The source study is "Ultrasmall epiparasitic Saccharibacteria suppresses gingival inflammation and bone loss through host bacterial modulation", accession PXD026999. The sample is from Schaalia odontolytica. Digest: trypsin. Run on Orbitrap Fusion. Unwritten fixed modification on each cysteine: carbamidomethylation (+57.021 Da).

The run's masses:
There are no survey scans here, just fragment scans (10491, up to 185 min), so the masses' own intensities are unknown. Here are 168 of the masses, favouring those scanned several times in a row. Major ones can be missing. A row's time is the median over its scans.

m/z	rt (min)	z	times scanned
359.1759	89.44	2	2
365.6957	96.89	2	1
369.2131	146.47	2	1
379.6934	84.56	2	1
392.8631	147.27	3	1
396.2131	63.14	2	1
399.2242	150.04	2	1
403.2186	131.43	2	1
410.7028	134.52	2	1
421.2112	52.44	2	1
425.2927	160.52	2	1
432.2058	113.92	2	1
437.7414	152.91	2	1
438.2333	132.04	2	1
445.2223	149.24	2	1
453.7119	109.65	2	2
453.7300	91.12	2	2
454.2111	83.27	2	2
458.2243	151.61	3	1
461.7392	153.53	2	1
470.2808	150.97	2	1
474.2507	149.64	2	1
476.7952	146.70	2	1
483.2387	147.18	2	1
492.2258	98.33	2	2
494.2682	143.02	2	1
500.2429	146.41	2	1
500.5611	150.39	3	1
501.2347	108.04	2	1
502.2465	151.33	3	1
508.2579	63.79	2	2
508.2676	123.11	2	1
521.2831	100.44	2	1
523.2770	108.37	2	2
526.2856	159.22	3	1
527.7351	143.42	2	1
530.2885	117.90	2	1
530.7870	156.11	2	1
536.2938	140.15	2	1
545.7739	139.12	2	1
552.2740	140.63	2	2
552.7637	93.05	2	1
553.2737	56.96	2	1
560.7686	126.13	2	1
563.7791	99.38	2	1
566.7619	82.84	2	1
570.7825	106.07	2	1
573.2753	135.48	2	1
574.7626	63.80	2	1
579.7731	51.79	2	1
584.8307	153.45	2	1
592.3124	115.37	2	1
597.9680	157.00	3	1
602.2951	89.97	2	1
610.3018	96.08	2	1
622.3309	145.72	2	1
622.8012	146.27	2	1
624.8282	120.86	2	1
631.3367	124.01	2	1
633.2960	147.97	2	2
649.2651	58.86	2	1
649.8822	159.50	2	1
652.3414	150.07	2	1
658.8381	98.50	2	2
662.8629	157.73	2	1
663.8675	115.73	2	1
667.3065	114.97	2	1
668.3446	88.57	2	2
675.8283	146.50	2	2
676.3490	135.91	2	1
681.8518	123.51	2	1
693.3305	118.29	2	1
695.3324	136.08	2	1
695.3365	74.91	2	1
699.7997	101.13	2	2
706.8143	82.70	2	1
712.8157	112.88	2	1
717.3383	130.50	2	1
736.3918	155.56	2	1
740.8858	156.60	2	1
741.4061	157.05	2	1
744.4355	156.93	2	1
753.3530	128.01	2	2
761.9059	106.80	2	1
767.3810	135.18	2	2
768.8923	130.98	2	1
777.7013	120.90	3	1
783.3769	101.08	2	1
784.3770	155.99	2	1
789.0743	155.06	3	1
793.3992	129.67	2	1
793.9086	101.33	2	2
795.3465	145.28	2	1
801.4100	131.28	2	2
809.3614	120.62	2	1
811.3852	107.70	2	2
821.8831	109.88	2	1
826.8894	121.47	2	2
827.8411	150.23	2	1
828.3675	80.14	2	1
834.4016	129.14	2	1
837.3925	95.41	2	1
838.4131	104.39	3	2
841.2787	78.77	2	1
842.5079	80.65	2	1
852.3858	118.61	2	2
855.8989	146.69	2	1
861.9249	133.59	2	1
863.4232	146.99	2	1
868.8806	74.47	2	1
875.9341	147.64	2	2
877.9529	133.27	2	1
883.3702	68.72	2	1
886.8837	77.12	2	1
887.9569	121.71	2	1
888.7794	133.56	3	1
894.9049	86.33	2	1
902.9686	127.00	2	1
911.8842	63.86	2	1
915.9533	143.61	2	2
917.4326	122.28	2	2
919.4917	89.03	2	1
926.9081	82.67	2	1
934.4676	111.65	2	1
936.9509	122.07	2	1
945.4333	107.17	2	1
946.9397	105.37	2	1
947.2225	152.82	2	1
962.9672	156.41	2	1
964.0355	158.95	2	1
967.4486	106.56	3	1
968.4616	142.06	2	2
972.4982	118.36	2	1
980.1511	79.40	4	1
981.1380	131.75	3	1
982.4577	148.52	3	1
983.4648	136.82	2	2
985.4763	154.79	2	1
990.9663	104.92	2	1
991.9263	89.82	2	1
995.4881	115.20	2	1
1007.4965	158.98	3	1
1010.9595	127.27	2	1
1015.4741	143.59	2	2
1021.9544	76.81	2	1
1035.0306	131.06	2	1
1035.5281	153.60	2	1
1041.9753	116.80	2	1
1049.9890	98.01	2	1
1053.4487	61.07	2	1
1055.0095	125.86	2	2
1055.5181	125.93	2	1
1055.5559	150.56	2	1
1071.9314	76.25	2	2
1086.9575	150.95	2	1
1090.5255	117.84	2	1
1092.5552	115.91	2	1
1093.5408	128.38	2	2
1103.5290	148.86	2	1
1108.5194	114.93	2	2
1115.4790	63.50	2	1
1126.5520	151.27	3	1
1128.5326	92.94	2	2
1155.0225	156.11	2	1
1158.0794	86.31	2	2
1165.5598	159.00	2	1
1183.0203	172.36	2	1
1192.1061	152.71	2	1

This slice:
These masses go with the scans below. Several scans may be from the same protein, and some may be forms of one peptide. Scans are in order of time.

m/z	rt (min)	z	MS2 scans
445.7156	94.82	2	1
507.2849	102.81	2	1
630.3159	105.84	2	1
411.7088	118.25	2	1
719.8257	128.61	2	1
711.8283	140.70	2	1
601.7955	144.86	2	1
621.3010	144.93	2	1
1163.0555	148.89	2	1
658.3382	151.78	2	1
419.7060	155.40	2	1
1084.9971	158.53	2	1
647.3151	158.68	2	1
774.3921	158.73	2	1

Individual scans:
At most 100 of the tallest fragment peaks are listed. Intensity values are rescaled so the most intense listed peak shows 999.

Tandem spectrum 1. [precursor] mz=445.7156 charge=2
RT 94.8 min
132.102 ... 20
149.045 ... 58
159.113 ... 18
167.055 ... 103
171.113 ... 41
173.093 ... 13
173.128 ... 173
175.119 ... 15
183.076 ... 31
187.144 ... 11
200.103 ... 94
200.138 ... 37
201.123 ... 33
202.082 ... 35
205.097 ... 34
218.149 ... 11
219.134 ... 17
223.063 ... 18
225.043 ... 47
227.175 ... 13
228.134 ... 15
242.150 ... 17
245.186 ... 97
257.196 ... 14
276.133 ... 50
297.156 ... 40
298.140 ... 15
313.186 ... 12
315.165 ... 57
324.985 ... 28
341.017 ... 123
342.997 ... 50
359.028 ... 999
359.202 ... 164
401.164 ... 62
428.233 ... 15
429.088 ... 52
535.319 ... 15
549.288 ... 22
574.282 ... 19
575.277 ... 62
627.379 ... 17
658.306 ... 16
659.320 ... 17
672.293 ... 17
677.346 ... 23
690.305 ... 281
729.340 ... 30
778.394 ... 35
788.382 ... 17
Proposed peptide: TVDTDPSR
How sure: 95%
Ions assigned: 173.13 is a2 | 175.12 is y1 | 201.12 is b2 | 298.14 is b3-H2O | 359.20 is y3 | 401.16 is internal-TDPS | 575.28 is y5 | 672.29 is y6-H2O | 690.31 is y6

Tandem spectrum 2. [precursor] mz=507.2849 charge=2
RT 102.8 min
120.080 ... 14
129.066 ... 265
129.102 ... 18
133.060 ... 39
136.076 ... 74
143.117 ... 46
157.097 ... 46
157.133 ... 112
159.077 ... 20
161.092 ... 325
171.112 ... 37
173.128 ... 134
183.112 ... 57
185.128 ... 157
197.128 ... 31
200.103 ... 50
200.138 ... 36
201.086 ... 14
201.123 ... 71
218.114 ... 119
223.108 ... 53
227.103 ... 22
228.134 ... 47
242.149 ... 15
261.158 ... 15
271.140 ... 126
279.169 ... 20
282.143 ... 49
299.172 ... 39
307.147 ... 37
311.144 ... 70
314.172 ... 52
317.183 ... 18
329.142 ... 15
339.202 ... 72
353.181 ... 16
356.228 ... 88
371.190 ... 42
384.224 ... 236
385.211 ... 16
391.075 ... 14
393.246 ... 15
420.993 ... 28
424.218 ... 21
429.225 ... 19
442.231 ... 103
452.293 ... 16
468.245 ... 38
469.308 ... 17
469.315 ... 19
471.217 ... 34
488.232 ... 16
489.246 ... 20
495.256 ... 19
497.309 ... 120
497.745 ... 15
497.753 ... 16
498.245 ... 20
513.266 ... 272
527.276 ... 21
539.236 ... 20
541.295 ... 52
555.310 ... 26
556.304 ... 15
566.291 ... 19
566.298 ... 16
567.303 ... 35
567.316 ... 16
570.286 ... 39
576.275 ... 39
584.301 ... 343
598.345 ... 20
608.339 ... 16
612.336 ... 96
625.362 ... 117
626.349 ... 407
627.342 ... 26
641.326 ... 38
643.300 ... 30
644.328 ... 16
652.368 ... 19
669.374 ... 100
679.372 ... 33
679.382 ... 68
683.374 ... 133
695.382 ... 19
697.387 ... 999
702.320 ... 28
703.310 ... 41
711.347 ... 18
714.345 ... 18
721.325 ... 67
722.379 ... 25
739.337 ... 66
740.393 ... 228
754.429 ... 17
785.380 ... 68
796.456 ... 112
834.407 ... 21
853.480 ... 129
Proposed peptide: IAAGAIEAVGAA
How sure: 99%
Ions assigned: 129.07 is internal-AG | 129.10 is internal-VG-CO | 143.12 is internal-AV-CO | 157.10 is internal-VG | 157.13 is a2 | 161.09 is y2 | 171.11 is internal-AV | 185.13 is b2 | 200.10 is y3-H2O | 201.09 is internal-EA | 218.11 is y3 | 228.13 is internal-AVG | 242.15 is internal-GAI | 271.14 is internal-AAGA | 299.17 is y4-H2O | 314.17 is internal-AIE | 317.18 is y4 | 356.23 is a5 | 371.19 is internal-GAIE | 384.22 is b5 | 385.21 is internal-AIEA | 469.32 is a6 | 497.31 is b6 | 608.34 is b7-H2O | 612.34 is y7-H2O | 626.35 is b7 | 679.38 is b8-H2O | 683.37 is y8-H2O | 697.39 is b8 | 740.39 is y9-H2O | 796.46 is b9 | 853.48 is b10

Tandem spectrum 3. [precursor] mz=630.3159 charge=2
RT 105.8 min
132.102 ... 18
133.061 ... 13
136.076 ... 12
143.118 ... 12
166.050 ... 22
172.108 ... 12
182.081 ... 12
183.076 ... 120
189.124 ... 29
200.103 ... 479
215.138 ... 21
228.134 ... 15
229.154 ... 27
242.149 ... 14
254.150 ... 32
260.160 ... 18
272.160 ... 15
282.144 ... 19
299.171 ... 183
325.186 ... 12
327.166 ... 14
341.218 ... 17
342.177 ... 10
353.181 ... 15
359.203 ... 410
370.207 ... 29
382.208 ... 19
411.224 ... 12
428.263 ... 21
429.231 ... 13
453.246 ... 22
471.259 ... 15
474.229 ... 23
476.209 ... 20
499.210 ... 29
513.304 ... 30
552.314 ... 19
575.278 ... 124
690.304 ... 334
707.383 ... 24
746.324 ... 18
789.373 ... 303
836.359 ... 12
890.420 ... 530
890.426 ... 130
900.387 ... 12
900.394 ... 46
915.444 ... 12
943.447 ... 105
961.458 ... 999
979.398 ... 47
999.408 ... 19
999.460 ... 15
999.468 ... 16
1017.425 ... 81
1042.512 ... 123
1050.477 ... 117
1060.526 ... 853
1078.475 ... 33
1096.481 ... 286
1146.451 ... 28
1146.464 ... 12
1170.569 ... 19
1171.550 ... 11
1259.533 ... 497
Against scan 1, the neutral mass is about 369.20 Da heavier. The peaks in common include scan 1's y3, y5 and y6.
Proposed peptide: AQVATVDTDPSR
How sure: 99%
Ions assigned: 172.11 is a2 | 183.08 is b2-NH3 | 200.10 is b2 | 228.13 is internal-QV | 254.15 is internal-VAT-H2O | 272.16 is internal-VAT | 282.14 is b3-NH3 | 299.17 is b3 | 342.18 is y3-NH3 | 353.18 is b4-NH3 | 359.20 is y3 | 370.21 is b4 | 453.25 is b5-H2O | 471.26 is b5 | 474.23 is y4 | 552.31 is b6-H2O | 575.28 is y5 | 690.30 is y6 | 789.37 is y7 | 890.42 is y8 | 943.45 is y9-H2O | 961.46 is y9 | 1042.51 is y10-H2O | 1060.53 is y10 | 1170.57 is y11-H2O | 1171.55 is y11-NH3

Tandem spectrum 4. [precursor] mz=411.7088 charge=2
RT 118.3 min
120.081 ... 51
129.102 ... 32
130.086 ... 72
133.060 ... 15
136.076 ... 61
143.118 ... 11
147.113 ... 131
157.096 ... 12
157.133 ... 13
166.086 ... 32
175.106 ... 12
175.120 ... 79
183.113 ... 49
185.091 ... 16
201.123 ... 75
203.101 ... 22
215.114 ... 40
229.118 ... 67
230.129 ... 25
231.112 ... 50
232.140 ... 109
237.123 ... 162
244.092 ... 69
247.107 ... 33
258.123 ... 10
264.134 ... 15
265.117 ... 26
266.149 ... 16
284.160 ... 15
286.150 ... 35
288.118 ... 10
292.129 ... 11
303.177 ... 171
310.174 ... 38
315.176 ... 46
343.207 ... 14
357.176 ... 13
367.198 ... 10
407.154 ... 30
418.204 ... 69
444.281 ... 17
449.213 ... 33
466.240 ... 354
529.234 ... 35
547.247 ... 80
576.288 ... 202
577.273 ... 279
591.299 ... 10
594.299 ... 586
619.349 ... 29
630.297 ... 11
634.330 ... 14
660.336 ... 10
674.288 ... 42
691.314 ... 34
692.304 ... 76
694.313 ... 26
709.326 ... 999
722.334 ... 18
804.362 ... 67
Proposed peptide: IDQYAGR
How sure: 99%
Ions assigned: 136.08 is immonium Y | 175.12 is y1 | 201.12 is a2 | 215.11 is y2-NH3 | 229.12 is b2 | 232.14 is y2 | 244.09 is internal-DQ | 264.13 is internal-QY-CO | 286.15 is y3-NH3 | 292.13 is internal-QY | 303.18 is y3 | 357.18 is b3 | 407.15 is internal-DQY | 449.21 is y4-NH3 | 466.24 is y4 | 577.27 is y5-NH3 | 594.30 is y5 | 691.31 is y6-H2O | 692.30 is y6-NH3 | 709.33 is y6

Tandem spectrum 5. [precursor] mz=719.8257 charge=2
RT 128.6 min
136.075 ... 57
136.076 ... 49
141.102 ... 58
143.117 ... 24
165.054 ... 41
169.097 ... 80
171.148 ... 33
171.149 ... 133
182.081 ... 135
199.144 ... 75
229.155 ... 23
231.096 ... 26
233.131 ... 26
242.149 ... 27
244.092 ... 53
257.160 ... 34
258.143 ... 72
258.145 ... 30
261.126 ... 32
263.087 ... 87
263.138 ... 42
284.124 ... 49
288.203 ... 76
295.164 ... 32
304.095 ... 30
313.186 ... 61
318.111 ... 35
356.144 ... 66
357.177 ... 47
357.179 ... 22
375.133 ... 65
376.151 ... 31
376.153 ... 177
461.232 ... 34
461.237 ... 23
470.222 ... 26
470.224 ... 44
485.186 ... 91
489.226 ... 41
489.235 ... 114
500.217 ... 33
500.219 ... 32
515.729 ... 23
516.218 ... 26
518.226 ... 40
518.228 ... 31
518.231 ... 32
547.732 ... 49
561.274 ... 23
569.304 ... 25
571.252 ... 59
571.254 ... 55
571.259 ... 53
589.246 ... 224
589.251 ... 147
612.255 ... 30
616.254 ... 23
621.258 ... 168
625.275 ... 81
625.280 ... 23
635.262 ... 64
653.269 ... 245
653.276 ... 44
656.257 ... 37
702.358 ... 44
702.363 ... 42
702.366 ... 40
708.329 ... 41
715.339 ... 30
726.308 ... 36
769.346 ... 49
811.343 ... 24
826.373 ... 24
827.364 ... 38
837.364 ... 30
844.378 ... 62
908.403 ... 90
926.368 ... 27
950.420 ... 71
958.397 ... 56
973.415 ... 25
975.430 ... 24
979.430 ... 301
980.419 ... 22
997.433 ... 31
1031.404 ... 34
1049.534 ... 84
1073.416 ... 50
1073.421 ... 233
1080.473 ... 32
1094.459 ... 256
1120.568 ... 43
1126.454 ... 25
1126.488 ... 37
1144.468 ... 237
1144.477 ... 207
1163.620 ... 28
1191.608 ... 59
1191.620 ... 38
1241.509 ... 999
Proposed peptide: M[+15.9949]IDLPEEEGGGLY
How sure: 90%
Ions assigned: 136.08 is immonium Y | 182.08 is y1 | 233.13 is a2 | 261.13 is b2 | 295.16 is y2 | 376.15 is b3 | 489.24 is b4 | 844.38 is b7 | 973.42 is b8 | 1144.48 is b11

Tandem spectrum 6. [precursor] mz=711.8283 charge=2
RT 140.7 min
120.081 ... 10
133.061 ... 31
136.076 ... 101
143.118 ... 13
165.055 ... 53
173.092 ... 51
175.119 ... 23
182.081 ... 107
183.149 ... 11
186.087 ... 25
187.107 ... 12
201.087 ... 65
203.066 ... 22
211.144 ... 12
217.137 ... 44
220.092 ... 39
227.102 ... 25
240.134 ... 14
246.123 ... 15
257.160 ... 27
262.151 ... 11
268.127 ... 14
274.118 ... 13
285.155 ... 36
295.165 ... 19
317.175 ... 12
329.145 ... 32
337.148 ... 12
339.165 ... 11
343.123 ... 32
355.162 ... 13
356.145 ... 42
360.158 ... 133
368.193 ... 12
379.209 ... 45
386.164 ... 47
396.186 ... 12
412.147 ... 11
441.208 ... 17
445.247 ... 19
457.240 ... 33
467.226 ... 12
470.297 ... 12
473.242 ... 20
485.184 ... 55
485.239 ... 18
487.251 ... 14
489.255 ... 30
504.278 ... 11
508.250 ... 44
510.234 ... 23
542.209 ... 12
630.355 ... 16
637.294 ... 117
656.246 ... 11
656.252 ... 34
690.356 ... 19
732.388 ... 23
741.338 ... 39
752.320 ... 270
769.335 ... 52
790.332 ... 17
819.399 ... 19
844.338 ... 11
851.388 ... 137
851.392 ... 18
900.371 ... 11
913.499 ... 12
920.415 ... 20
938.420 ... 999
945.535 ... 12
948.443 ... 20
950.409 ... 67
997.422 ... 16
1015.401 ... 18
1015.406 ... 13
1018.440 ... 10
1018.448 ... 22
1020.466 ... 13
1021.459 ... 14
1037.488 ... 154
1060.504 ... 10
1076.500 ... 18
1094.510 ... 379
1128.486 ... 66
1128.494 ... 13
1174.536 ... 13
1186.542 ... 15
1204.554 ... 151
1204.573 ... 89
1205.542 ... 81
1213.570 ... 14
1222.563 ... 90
Relative to scan 5, the neutral mass is about 15.99 Da lighter. Recurring here: scan 5's y1 and y2. Moved by the same mass: that scan's b3 to 360.16, b4 to 473.24, b11 to 1128.49.
Proposed peptide: MIDLPEEEGGGLY
How sure: 60%
Ions assigned: 136.08 is immonium Y | 182.08 is y1 | 217.14 is a2 | 295.17 is y2 | 360.16 is b3 | 445.25 is a4 | 473.24 is b4 | 950.41 is y9 | 1128.49 is b11

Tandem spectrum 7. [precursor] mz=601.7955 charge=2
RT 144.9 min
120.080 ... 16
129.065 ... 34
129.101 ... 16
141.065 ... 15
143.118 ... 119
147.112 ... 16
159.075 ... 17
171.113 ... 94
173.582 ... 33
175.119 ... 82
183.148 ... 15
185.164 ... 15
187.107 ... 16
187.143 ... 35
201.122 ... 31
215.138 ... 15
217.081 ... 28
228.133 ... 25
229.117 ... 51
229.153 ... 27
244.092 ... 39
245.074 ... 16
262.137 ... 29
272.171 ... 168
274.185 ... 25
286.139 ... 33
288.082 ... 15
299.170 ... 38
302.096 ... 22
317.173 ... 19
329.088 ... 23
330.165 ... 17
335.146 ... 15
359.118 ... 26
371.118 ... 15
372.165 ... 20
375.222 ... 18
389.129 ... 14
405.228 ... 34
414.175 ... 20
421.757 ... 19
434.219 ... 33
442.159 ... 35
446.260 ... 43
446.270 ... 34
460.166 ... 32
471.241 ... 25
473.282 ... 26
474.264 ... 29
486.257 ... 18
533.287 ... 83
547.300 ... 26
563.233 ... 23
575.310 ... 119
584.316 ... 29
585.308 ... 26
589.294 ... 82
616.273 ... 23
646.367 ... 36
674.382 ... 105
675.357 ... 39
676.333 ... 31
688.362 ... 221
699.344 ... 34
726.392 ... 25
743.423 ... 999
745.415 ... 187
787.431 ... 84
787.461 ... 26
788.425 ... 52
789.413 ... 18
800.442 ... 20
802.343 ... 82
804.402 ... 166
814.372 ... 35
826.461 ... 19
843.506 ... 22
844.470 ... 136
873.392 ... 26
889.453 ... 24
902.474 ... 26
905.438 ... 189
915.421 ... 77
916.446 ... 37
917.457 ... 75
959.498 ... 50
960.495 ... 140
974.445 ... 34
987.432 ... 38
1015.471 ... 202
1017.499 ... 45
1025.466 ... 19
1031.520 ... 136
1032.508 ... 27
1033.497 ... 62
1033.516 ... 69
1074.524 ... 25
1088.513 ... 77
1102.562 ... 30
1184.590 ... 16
Proposed peptide: AGDDTPIQMVR
How sure: 99%
Ions assigned: 129.07 is b2 | 175.12 is y1 | 244.09 is b3 | 274.19 is y2 | 288.08 is internal-GDD | 359.12 is b4 | 389.13 is internal-GDDT | 405.23 is y3 | 442.16 is b5-H2O | 460.17 is b5 | 533.29 is y4 | 646.37 is y5 | 726.39 is y6-NH3 | 743.42 is y6 | 826.46 is y7-H2O | 844.47 is y7 | 959.50 is y8 | 1074.52 is y9

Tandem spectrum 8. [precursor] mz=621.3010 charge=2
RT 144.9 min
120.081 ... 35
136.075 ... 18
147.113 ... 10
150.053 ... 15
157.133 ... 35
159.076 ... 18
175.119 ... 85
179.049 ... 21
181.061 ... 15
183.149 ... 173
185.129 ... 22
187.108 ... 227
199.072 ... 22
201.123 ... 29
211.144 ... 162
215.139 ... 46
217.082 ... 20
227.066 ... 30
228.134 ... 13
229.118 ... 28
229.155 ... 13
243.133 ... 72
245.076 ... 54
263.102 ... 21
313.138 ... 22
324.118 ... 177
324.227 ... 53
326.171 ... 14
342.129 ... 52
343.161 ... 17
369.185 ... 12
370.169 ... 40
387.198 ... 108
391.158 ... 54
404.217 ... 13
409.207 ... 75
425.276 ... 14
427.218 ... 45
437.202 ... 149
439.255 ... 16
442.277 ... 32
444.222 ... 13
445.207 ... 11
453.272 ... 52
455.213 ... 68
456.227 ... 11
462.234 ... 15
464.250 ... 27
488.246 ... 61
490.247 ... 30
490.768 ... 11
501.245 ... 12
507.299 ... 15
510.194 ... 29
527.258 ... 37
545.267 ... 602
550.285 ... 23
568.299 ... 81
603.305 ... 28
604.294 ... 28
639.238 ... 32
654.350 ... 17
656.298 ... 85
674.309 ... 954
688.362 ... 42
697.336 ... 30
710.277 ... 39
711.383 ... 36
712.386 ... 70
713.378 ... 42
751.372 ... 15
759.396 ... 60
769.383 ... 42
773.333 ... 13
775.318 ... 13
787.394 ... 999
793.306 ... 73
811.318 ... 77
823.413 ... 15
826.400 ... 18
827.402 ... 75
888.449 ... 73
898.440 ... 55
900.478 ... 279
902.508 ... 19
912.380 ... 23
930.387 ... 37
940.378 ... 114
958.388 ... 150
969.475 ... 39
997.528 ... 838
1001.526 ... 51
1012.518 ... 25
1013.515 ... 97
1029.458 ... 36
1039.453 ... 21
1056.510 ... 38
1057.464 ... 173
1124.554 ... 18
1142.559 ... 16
Proposed peptide: EDPLLEGTPDR
How sure: 90%
Ions assigned: 159.08 is internal-GT | 175.12 is y1 | 183.15 is internal-PL-CO | 211.14 is internal-PL | 215.14 is internal-LE-CO | 217.08 is a2 | 227.07 is b2-H2O | 243.13 is internal-LE | 245.08 is b2 | 324.12 is b3-H2O | 324.23 is internal-PLL | 326.17 is internal-DPL | 342.13 is b3 | 369.19 is y3-H2O | 370.17 is y3-NH3 | 387.20 is y3 | 427.22 is a4 | 437.20 is b4-H2O | 439.26 is internal-DPLL | 453.27 is internal-PLLE | 455.21 is b4 | 488.25 is y4 | 527.26 is y5-H2O | 545.27 is y5 | 550.29 is b5-H2O | 568.30 is b5 | 656.30 is y6-H2O | 674.31 is y6 | 697.34 is b6 | 769.38 is y7-H2O | 787.39 is y7 | 900.48 is y8 | 997.53 is y9

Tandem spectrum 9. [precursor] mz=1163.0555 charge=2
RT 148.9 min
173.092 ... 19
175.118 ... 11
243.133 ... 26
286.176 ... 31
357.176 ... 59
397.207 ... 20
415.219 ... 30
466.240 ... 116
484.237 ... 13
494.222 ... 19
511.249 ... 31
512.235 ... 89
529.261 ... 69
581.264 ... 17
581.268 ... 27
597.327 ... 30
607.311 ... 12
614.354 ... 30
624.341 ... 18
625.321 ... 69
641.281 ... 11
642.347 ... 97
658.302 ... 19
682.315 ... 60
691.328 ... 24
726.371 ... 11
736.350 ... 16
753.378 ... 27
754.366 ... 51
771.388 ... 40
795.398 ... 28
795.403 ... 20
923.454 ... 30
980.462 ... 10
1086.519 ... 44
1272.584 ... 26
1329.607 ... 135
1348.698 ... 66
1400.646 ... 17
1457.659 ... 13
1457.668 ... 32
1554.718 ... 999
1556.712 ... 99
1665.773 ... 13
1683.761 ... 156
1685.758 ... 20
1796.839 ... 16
Proposed peptide: TALENIEPGAGGEYQLTDGYAR
How sure: 99%
Ions assigned: 173.09 is b2 | 175.12 is y1 | 243.13 is internal-LE | 286.18 is b3 | 357.18 is internal-LEN | 397.21 is b4-H2O | 415.22 is b4 | 466.24 is y4 | 511.25 is b5-H2O | 512.24 is b5-NH3 | 529.26 is b5 | 581.27 is y5 | 614.35 is a6 | 624.34 is b6-H2O | 625.32 is b6-NH3 | 642.35 is b6 | 682.32 is y6 | 753.38 is b7-H2O | 754.37 is b7-NH3 | 771.39 is b7 | 795.40 is y7 | 923.45 is y8 | 1086.52 is y9 | 1272.58 is y11 | 1329.61 is y12 | 1400.65 is y13 | 1457.67 is y14 | 1554.72 is y15 | 1683.76 is y16 | 1796.84 is y17

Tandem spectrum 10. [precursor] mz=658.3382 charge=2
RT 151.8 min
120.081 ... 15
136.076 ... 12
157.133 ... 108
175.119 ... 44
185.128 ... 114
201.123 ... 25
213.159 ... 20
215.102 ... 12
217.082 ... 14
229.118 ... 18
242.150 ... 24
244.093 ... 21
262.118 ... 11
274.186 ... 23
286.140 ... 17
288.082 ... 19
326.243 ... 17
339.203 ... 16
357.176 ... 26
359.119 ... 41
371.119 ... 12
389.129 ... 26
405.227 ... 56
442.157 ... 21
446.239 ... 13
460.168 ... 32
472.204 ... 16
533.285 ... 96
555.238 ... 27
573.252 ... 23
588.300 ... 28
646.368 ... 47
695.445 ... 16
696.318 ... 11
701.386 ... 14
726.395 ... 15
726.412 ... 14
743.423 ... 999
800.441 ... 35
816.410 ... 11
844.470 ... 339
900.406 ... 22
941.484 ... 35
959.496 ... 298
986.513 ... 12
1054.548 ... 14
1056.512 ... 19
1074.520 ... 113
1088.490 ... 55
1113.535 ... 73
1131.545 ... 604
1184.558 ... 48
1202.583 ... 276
Relative to scan 7, this peptide measures about 113.09 Da heavier. Shared peaks include scan 7's y2, y3, y4, y5, y6, y7, y8 and y9. Shifted by that mass: that scan's b2 to 242.15 (b3 here), b3 to 357.18 (b4 here), b4 to 472.20 (b5 here), b5 to 573.25 (b6 here).
Proposed peptide: LAGDDTPIQMVR
How sure: 99%
Ions assigned: 157.13 is a2 | 175.12 is y1 | 185.13 is b2 | 217.08 is internal-DT | 242.15 is b3 | 244.09 is internal-AGD | 274.19 is y2 | 288.08 is internal-GDD | 339.20 is internal-PIQ | 357.18 is b4 | 359.12 is internal-AGDD | 389.13 is internal-GDDT | 405.23 is y3 | 472.20 is b5 | 533.29 is y4 | 555.24 is b6-H2O | 573.25 is b6 | 646.37 is y5 | 726.40 is y6-NH3 | 743.42 is y6 | 844.47 is y7 | 941.48 is y8-H2O | 959.50 is y8 | 1056.51 is y9-H2O | 1074.52 is y9 | 1113.54 is y10-H2O | 1131.55 is y10 | 1202.58 is y11

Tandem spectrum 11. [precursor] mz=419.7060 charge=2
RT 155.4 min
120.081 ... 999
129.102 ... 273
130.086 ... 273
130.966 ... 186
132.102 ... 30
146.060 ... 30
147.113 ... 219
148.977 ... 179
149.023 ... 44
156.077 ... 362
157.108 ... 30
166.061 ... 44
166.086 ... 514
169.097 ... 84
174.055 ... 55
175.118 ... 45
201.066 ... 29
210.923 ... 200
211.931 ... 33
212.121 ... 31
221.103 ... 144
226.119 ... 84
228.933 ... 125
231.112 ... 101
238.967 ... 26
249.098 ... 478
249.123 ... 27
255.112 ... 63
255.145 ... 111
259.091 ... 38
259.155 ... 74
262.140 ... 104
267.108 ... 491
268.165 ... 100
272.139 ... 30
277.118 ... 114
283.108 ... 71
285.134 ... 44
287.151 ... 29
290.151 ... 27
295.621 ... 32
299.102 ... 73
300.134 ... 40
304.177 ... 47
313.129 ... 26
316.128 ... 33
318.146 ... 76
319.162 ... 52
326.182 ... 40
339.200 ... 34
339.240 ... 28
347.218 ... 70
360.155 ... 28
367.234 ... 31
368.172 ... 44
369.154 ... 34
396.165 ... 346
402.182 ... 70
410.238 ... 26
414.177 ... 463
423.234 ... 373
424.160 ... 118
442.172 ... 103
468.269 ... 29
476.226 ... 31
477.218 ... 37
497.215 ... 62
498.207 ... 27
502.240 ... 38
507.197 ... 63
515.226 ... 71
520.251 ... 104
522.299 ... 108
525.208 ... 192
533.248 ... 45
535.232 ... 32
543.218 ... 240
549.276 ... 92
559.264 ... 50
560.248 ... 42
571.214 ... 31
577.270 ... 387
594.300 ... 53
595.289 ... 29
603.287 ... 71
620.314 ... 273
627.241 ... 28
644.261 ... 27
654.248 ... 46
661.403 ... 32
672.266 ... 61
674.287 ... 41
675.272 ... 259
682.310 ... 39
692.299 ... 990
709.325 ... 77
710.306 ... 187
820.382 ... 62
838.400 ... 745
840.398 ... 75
Proposed peptide: RFDTGDK
How sure: 95%
Ions assigned: 120.08 is immonium F | 129.10 is y1-H2O | 130.09 is y1-NH3 | 147.11 is y1 | 262.14 is y2 | 287.15 is b2-NH3 | 304.18 is b2 | 319.16 is y3 | 402.18 is b3-NH3 | 502.24 is b4-H2O | 520.25 is b4 | 535.23 is y5 | 549.28 is a5 | 559.26 is b5-H2O | 560.25 is b5-NH3 | 577.27 is b5 | 674.29 is b6-H2O | 675.27 is b6-NH3 | 682.31 is y6 | 692.30 is b6 | 838.40 is prec

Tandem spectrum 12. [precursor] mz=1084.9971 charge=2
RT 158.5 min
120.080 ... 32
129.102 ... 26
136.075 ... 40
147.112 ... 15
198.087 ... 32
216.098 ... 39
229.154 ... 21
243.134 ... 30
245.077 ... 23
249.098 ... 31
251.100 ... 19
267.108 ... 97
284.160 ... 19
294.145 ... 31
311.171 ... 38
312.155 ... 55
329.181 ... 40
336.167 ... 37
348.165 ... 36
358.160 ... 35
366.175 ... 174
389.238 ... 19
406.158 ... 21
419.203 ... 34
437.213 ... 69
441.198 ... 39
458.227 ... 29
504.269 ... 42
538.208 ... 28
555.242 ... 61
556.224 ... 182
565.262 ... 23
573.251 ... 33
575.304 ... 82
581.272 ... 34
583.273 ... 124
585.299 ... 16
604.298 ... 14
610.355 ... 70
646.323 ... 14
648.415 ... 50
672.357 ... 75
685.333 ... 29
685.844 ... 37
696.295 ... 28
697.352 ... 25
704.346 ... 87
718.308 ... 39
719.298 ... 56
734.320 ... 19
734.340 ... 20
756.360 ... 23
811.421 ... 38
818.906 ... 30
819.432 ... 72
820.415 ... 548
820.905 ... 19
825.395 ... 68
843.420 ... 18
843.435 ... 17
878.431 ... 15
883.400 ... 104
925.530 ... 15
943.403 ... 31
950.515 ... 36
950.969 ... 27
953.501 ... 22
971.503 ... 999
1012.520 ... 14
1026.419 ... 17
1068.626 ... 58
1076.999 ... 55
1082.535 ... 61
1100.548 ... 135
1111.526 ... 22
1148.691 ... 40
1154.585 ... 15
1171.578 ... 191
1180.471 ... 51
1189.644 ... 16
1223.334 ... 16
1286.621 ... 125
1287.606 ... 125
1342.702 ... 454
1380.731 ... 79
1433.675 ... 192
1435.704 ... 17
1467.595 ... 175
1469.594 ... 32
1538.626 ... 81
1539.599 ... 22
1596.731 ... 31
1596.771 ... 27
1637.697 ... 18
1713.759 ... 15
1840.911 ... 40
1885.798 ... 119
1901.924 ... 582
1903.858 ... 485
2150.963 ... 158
Proposed peptide: QSIEDYFDAEPGLEADLEK
How sure: 99%
Ions assigned: 120.08 is immonium F | 129.10 is y1-H2O | 136.08 is immonium Y | 147.11 is y1 | 198.09 is b2-H2O | 216.10 is b2 | 311.17 is b3-H2O | 312.16 is b3-NH3 | 329.18 is b3 | 358.16 is internal-IED | 389.24 is y3 | 441.20 is b4-NH3 | 458.23 is b4 | 504.27 is y4 | 555.24 is b5-H2O | 556.22 is b5-NH3 | 573.25 is b5 | 575.30 is y5 | 583.27 is internal-PGLEAD | 704.35 is y6 | 718.31 is b6-H2O | 719.30 is b6-NH3 | 953.50 is y9-H2O | 971.50 is y9 | 1082.54 is y10-H2O | 1100.55 is y10 | 1171.58 is y11 | 1180.47 is b10-H2O | 1286.62 is y12 | 1433.68 is y13 | 1596.73 is y14

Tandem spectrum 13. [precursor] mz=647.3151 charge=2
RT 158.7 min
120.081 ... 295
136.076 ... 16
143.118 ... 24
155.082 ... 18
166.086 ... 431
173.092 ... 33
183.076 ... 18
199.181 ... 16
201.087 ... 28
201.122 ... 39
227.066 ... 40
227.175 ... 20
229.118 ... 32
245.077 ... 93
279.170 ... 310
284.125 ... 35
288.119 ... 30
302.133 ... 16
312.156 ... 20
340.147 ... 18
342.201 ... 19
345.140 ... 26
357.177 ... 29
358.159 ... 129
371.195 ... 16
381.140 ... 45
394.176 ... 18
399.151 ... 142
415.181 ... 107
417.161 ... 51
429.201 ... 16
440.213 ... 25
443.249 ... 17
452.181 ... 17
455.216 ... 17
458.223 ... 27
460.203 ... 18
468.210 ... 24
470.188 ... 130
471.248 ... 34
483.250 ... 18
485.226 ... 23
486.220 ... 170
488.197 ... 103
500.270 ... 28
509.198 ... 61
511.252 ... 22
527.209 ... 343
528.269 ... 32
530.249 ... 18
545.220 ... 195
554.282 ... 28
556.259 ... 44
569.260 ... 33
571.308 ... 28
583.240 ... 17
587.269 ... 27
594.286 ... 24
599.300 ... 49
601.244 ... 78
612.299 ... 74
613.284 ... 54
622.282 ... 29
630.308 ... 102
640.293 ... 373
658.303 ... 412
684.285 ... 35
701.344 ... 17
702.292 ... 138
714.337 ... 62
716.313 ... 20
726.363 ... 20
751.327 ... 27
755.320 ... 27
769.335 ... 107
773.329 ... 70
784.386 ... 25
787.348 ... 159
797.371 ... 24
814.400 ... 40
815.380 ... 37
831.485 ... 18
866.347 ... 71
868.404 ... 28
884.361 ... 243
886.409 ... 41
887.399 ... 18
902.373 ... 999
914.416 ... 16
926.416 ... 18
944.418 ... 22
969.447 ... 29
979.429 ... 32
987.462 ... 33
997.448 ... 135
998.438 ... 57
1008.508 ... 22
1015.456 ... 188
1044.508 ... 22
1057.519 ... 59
Proposed peptide: EATDAGIEDILF
How sure: 99%
Ions assigned: 120.08 is immonium F | 166.09 is y1 | 173.09 is a2 | 183.08 is b2-H2O | 199.18 is internal-IL-CO | 201.09 is b2 | 201.12 is internal-DI-CO | 227.07 is internal-ED-H2O | 227.18 is internal-IL | 229.12 is internal-DI | 245.08 is internal-ED | 279.17 is y2 | 284.13 is b3-H2O | 288.12 is internal-ATD | 302.13 is b3 | 340.15 is internal-IED-H2O | 342.20 is internal-DIL | 345.14 is internal-TDAG | 357.18 is internal-DAGI | 358.16 is internal-IED | 399.15 is b4-H2O | 415.18 is internal-GIED | 417.16 is b4 | 460.20 is a5 | 470.19 is b5-H2O | 488.20 is b5 | 527.21 is b6-H2O | 545.22 is b6 | 630.31 is a7 | 640.29 is b7-H2O | 658.30 is b7 | 769.34 is b8-H2O | 787.35 is b8 | 884.36 is b9-H2O | 902.37 is b9 | 987.46 is a10 | 997.45 is b10-H2O | 1015.46 is b10

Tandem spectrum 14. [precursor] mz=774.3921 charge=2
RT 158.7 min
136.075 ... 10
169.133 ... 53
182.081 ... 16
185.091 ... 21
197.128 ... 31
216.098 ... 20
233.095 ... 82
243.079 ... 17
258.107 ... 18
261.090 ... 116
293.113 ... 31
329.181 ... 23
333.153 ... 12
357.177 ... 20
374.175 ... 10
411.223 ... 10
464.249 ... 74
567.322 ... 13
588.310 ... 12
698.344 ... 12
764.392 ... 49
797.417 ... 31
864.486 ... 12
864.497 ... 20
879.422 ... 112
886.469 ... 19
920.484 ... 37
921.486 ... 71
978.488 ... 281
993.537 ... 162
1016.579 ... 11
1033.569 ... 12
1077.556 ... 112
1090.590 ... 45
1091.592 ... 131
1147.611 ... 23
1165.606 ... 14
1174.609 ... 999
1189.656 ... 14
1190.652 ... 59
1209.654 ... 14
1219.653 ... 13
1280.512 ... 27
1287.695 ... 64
Proposed peptide: EMLPVVDRPSIEY
How sure: 99%
Ions assigned: 136.08 is immonium Y | 169.13 is internal-PV-CO | 182.08 is y1 | 185.09 is internal-PS | 197.13 is internal-PV | 233.10 is a2 | 243.08 is b2-H2O | 261.09 is b2 | 293.11 is y2-H2O | 374.18 is b3 | 411.22 is internal-PVVD | 567.32 is internal-PVVDR | 764.39 is y6 | 879.42 is y7 | 978.49 is y8 | 1077.56 is y9 | 1174.61 is y10 | 1219.65 is b11-H2O | 1287.70 is y11

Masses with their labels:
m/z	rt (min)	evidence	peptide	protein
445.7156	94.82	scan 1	TVDTDPSR	Glutamine amidotransferase (A0A0V8RT96)
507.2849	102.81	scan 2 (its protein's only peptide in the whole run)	IAAGAIEAVGAA	Methionine aminopeptidase (A0A2X0UH90) (rests on one peptide)
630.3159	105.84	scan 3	AQVATVDTDPSR	Glutamine amidotransferase (A0A0V8RT96)
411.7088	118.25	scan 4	IDQYAGR	Glutamine amidotransferase (A0A0V8RT96)
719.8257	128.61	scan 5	M[+15.9949]IDLPEEEGGGLY	UTP--glucose-1-phosphate uridylyltransferase (A0A2I1I1P3)
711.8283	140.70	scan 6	MIDLPEEEGGGLY (uncertain)	UTP--glucose-1-phosphate uridylyltransferase (A0A2I1I1P3), if the peptide is right
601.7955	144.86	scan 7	AGDDTPIQMVR	Glutamine amidotransferase (A0A0V8RT96)
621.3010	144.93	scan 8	EDPLLEGTPDR	Glutamine amidotransferase (A0A0V8RT96)
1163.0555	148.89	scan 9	TALENIEPGAGGEYQLTDGYAR	UTP--glucose-1-phosphate uridylyltransferase (A0A2I1I1P3)
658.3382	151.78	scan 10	LAGDDTPIQMVR	Glutamine amidotransferase (A0A0V8RT96)
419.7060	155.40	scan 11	RFDTGDK	UTP--glucose-1-phosphate uridylyltransferase (A0A2I1I1P3)
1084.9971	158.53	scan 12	QSIEDYFDAEPGLEADLEK	UTP--glucose-1-phosphate uridylyltransferase (A0A2I1I1P3)
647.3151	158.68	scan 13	EATDAGIEDILF	UTP--glucose-1-phosphate uridylyltransferase (A0A2I1I1P3)
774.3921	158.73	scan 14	EMLPVVDRPSIEY	UTP--glucose-1-phosphate uridylyltransferase (A0A2I1I1P3)

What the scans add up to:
- Scans 1, 3, 4, 7, 8 and 10: 6 peptides of Glutamine amidotransferase (APY09_05715, A0A0V8RT96). These scans cover residues 135-145, 167-178, 201-207 and 219-230 of its 242 residues.
- Scans 5, 9, 11, 12, 13 and 14: 6 peptides of UTP--glucose-1-phosphate uridylyltransferase (CYJ22_02780, A0A2I1I1P3). These scans cover residues 24-36, 40-51, 58-76, 220-254 and 262-268 of its 299 residues. Scan 6 may belong here too.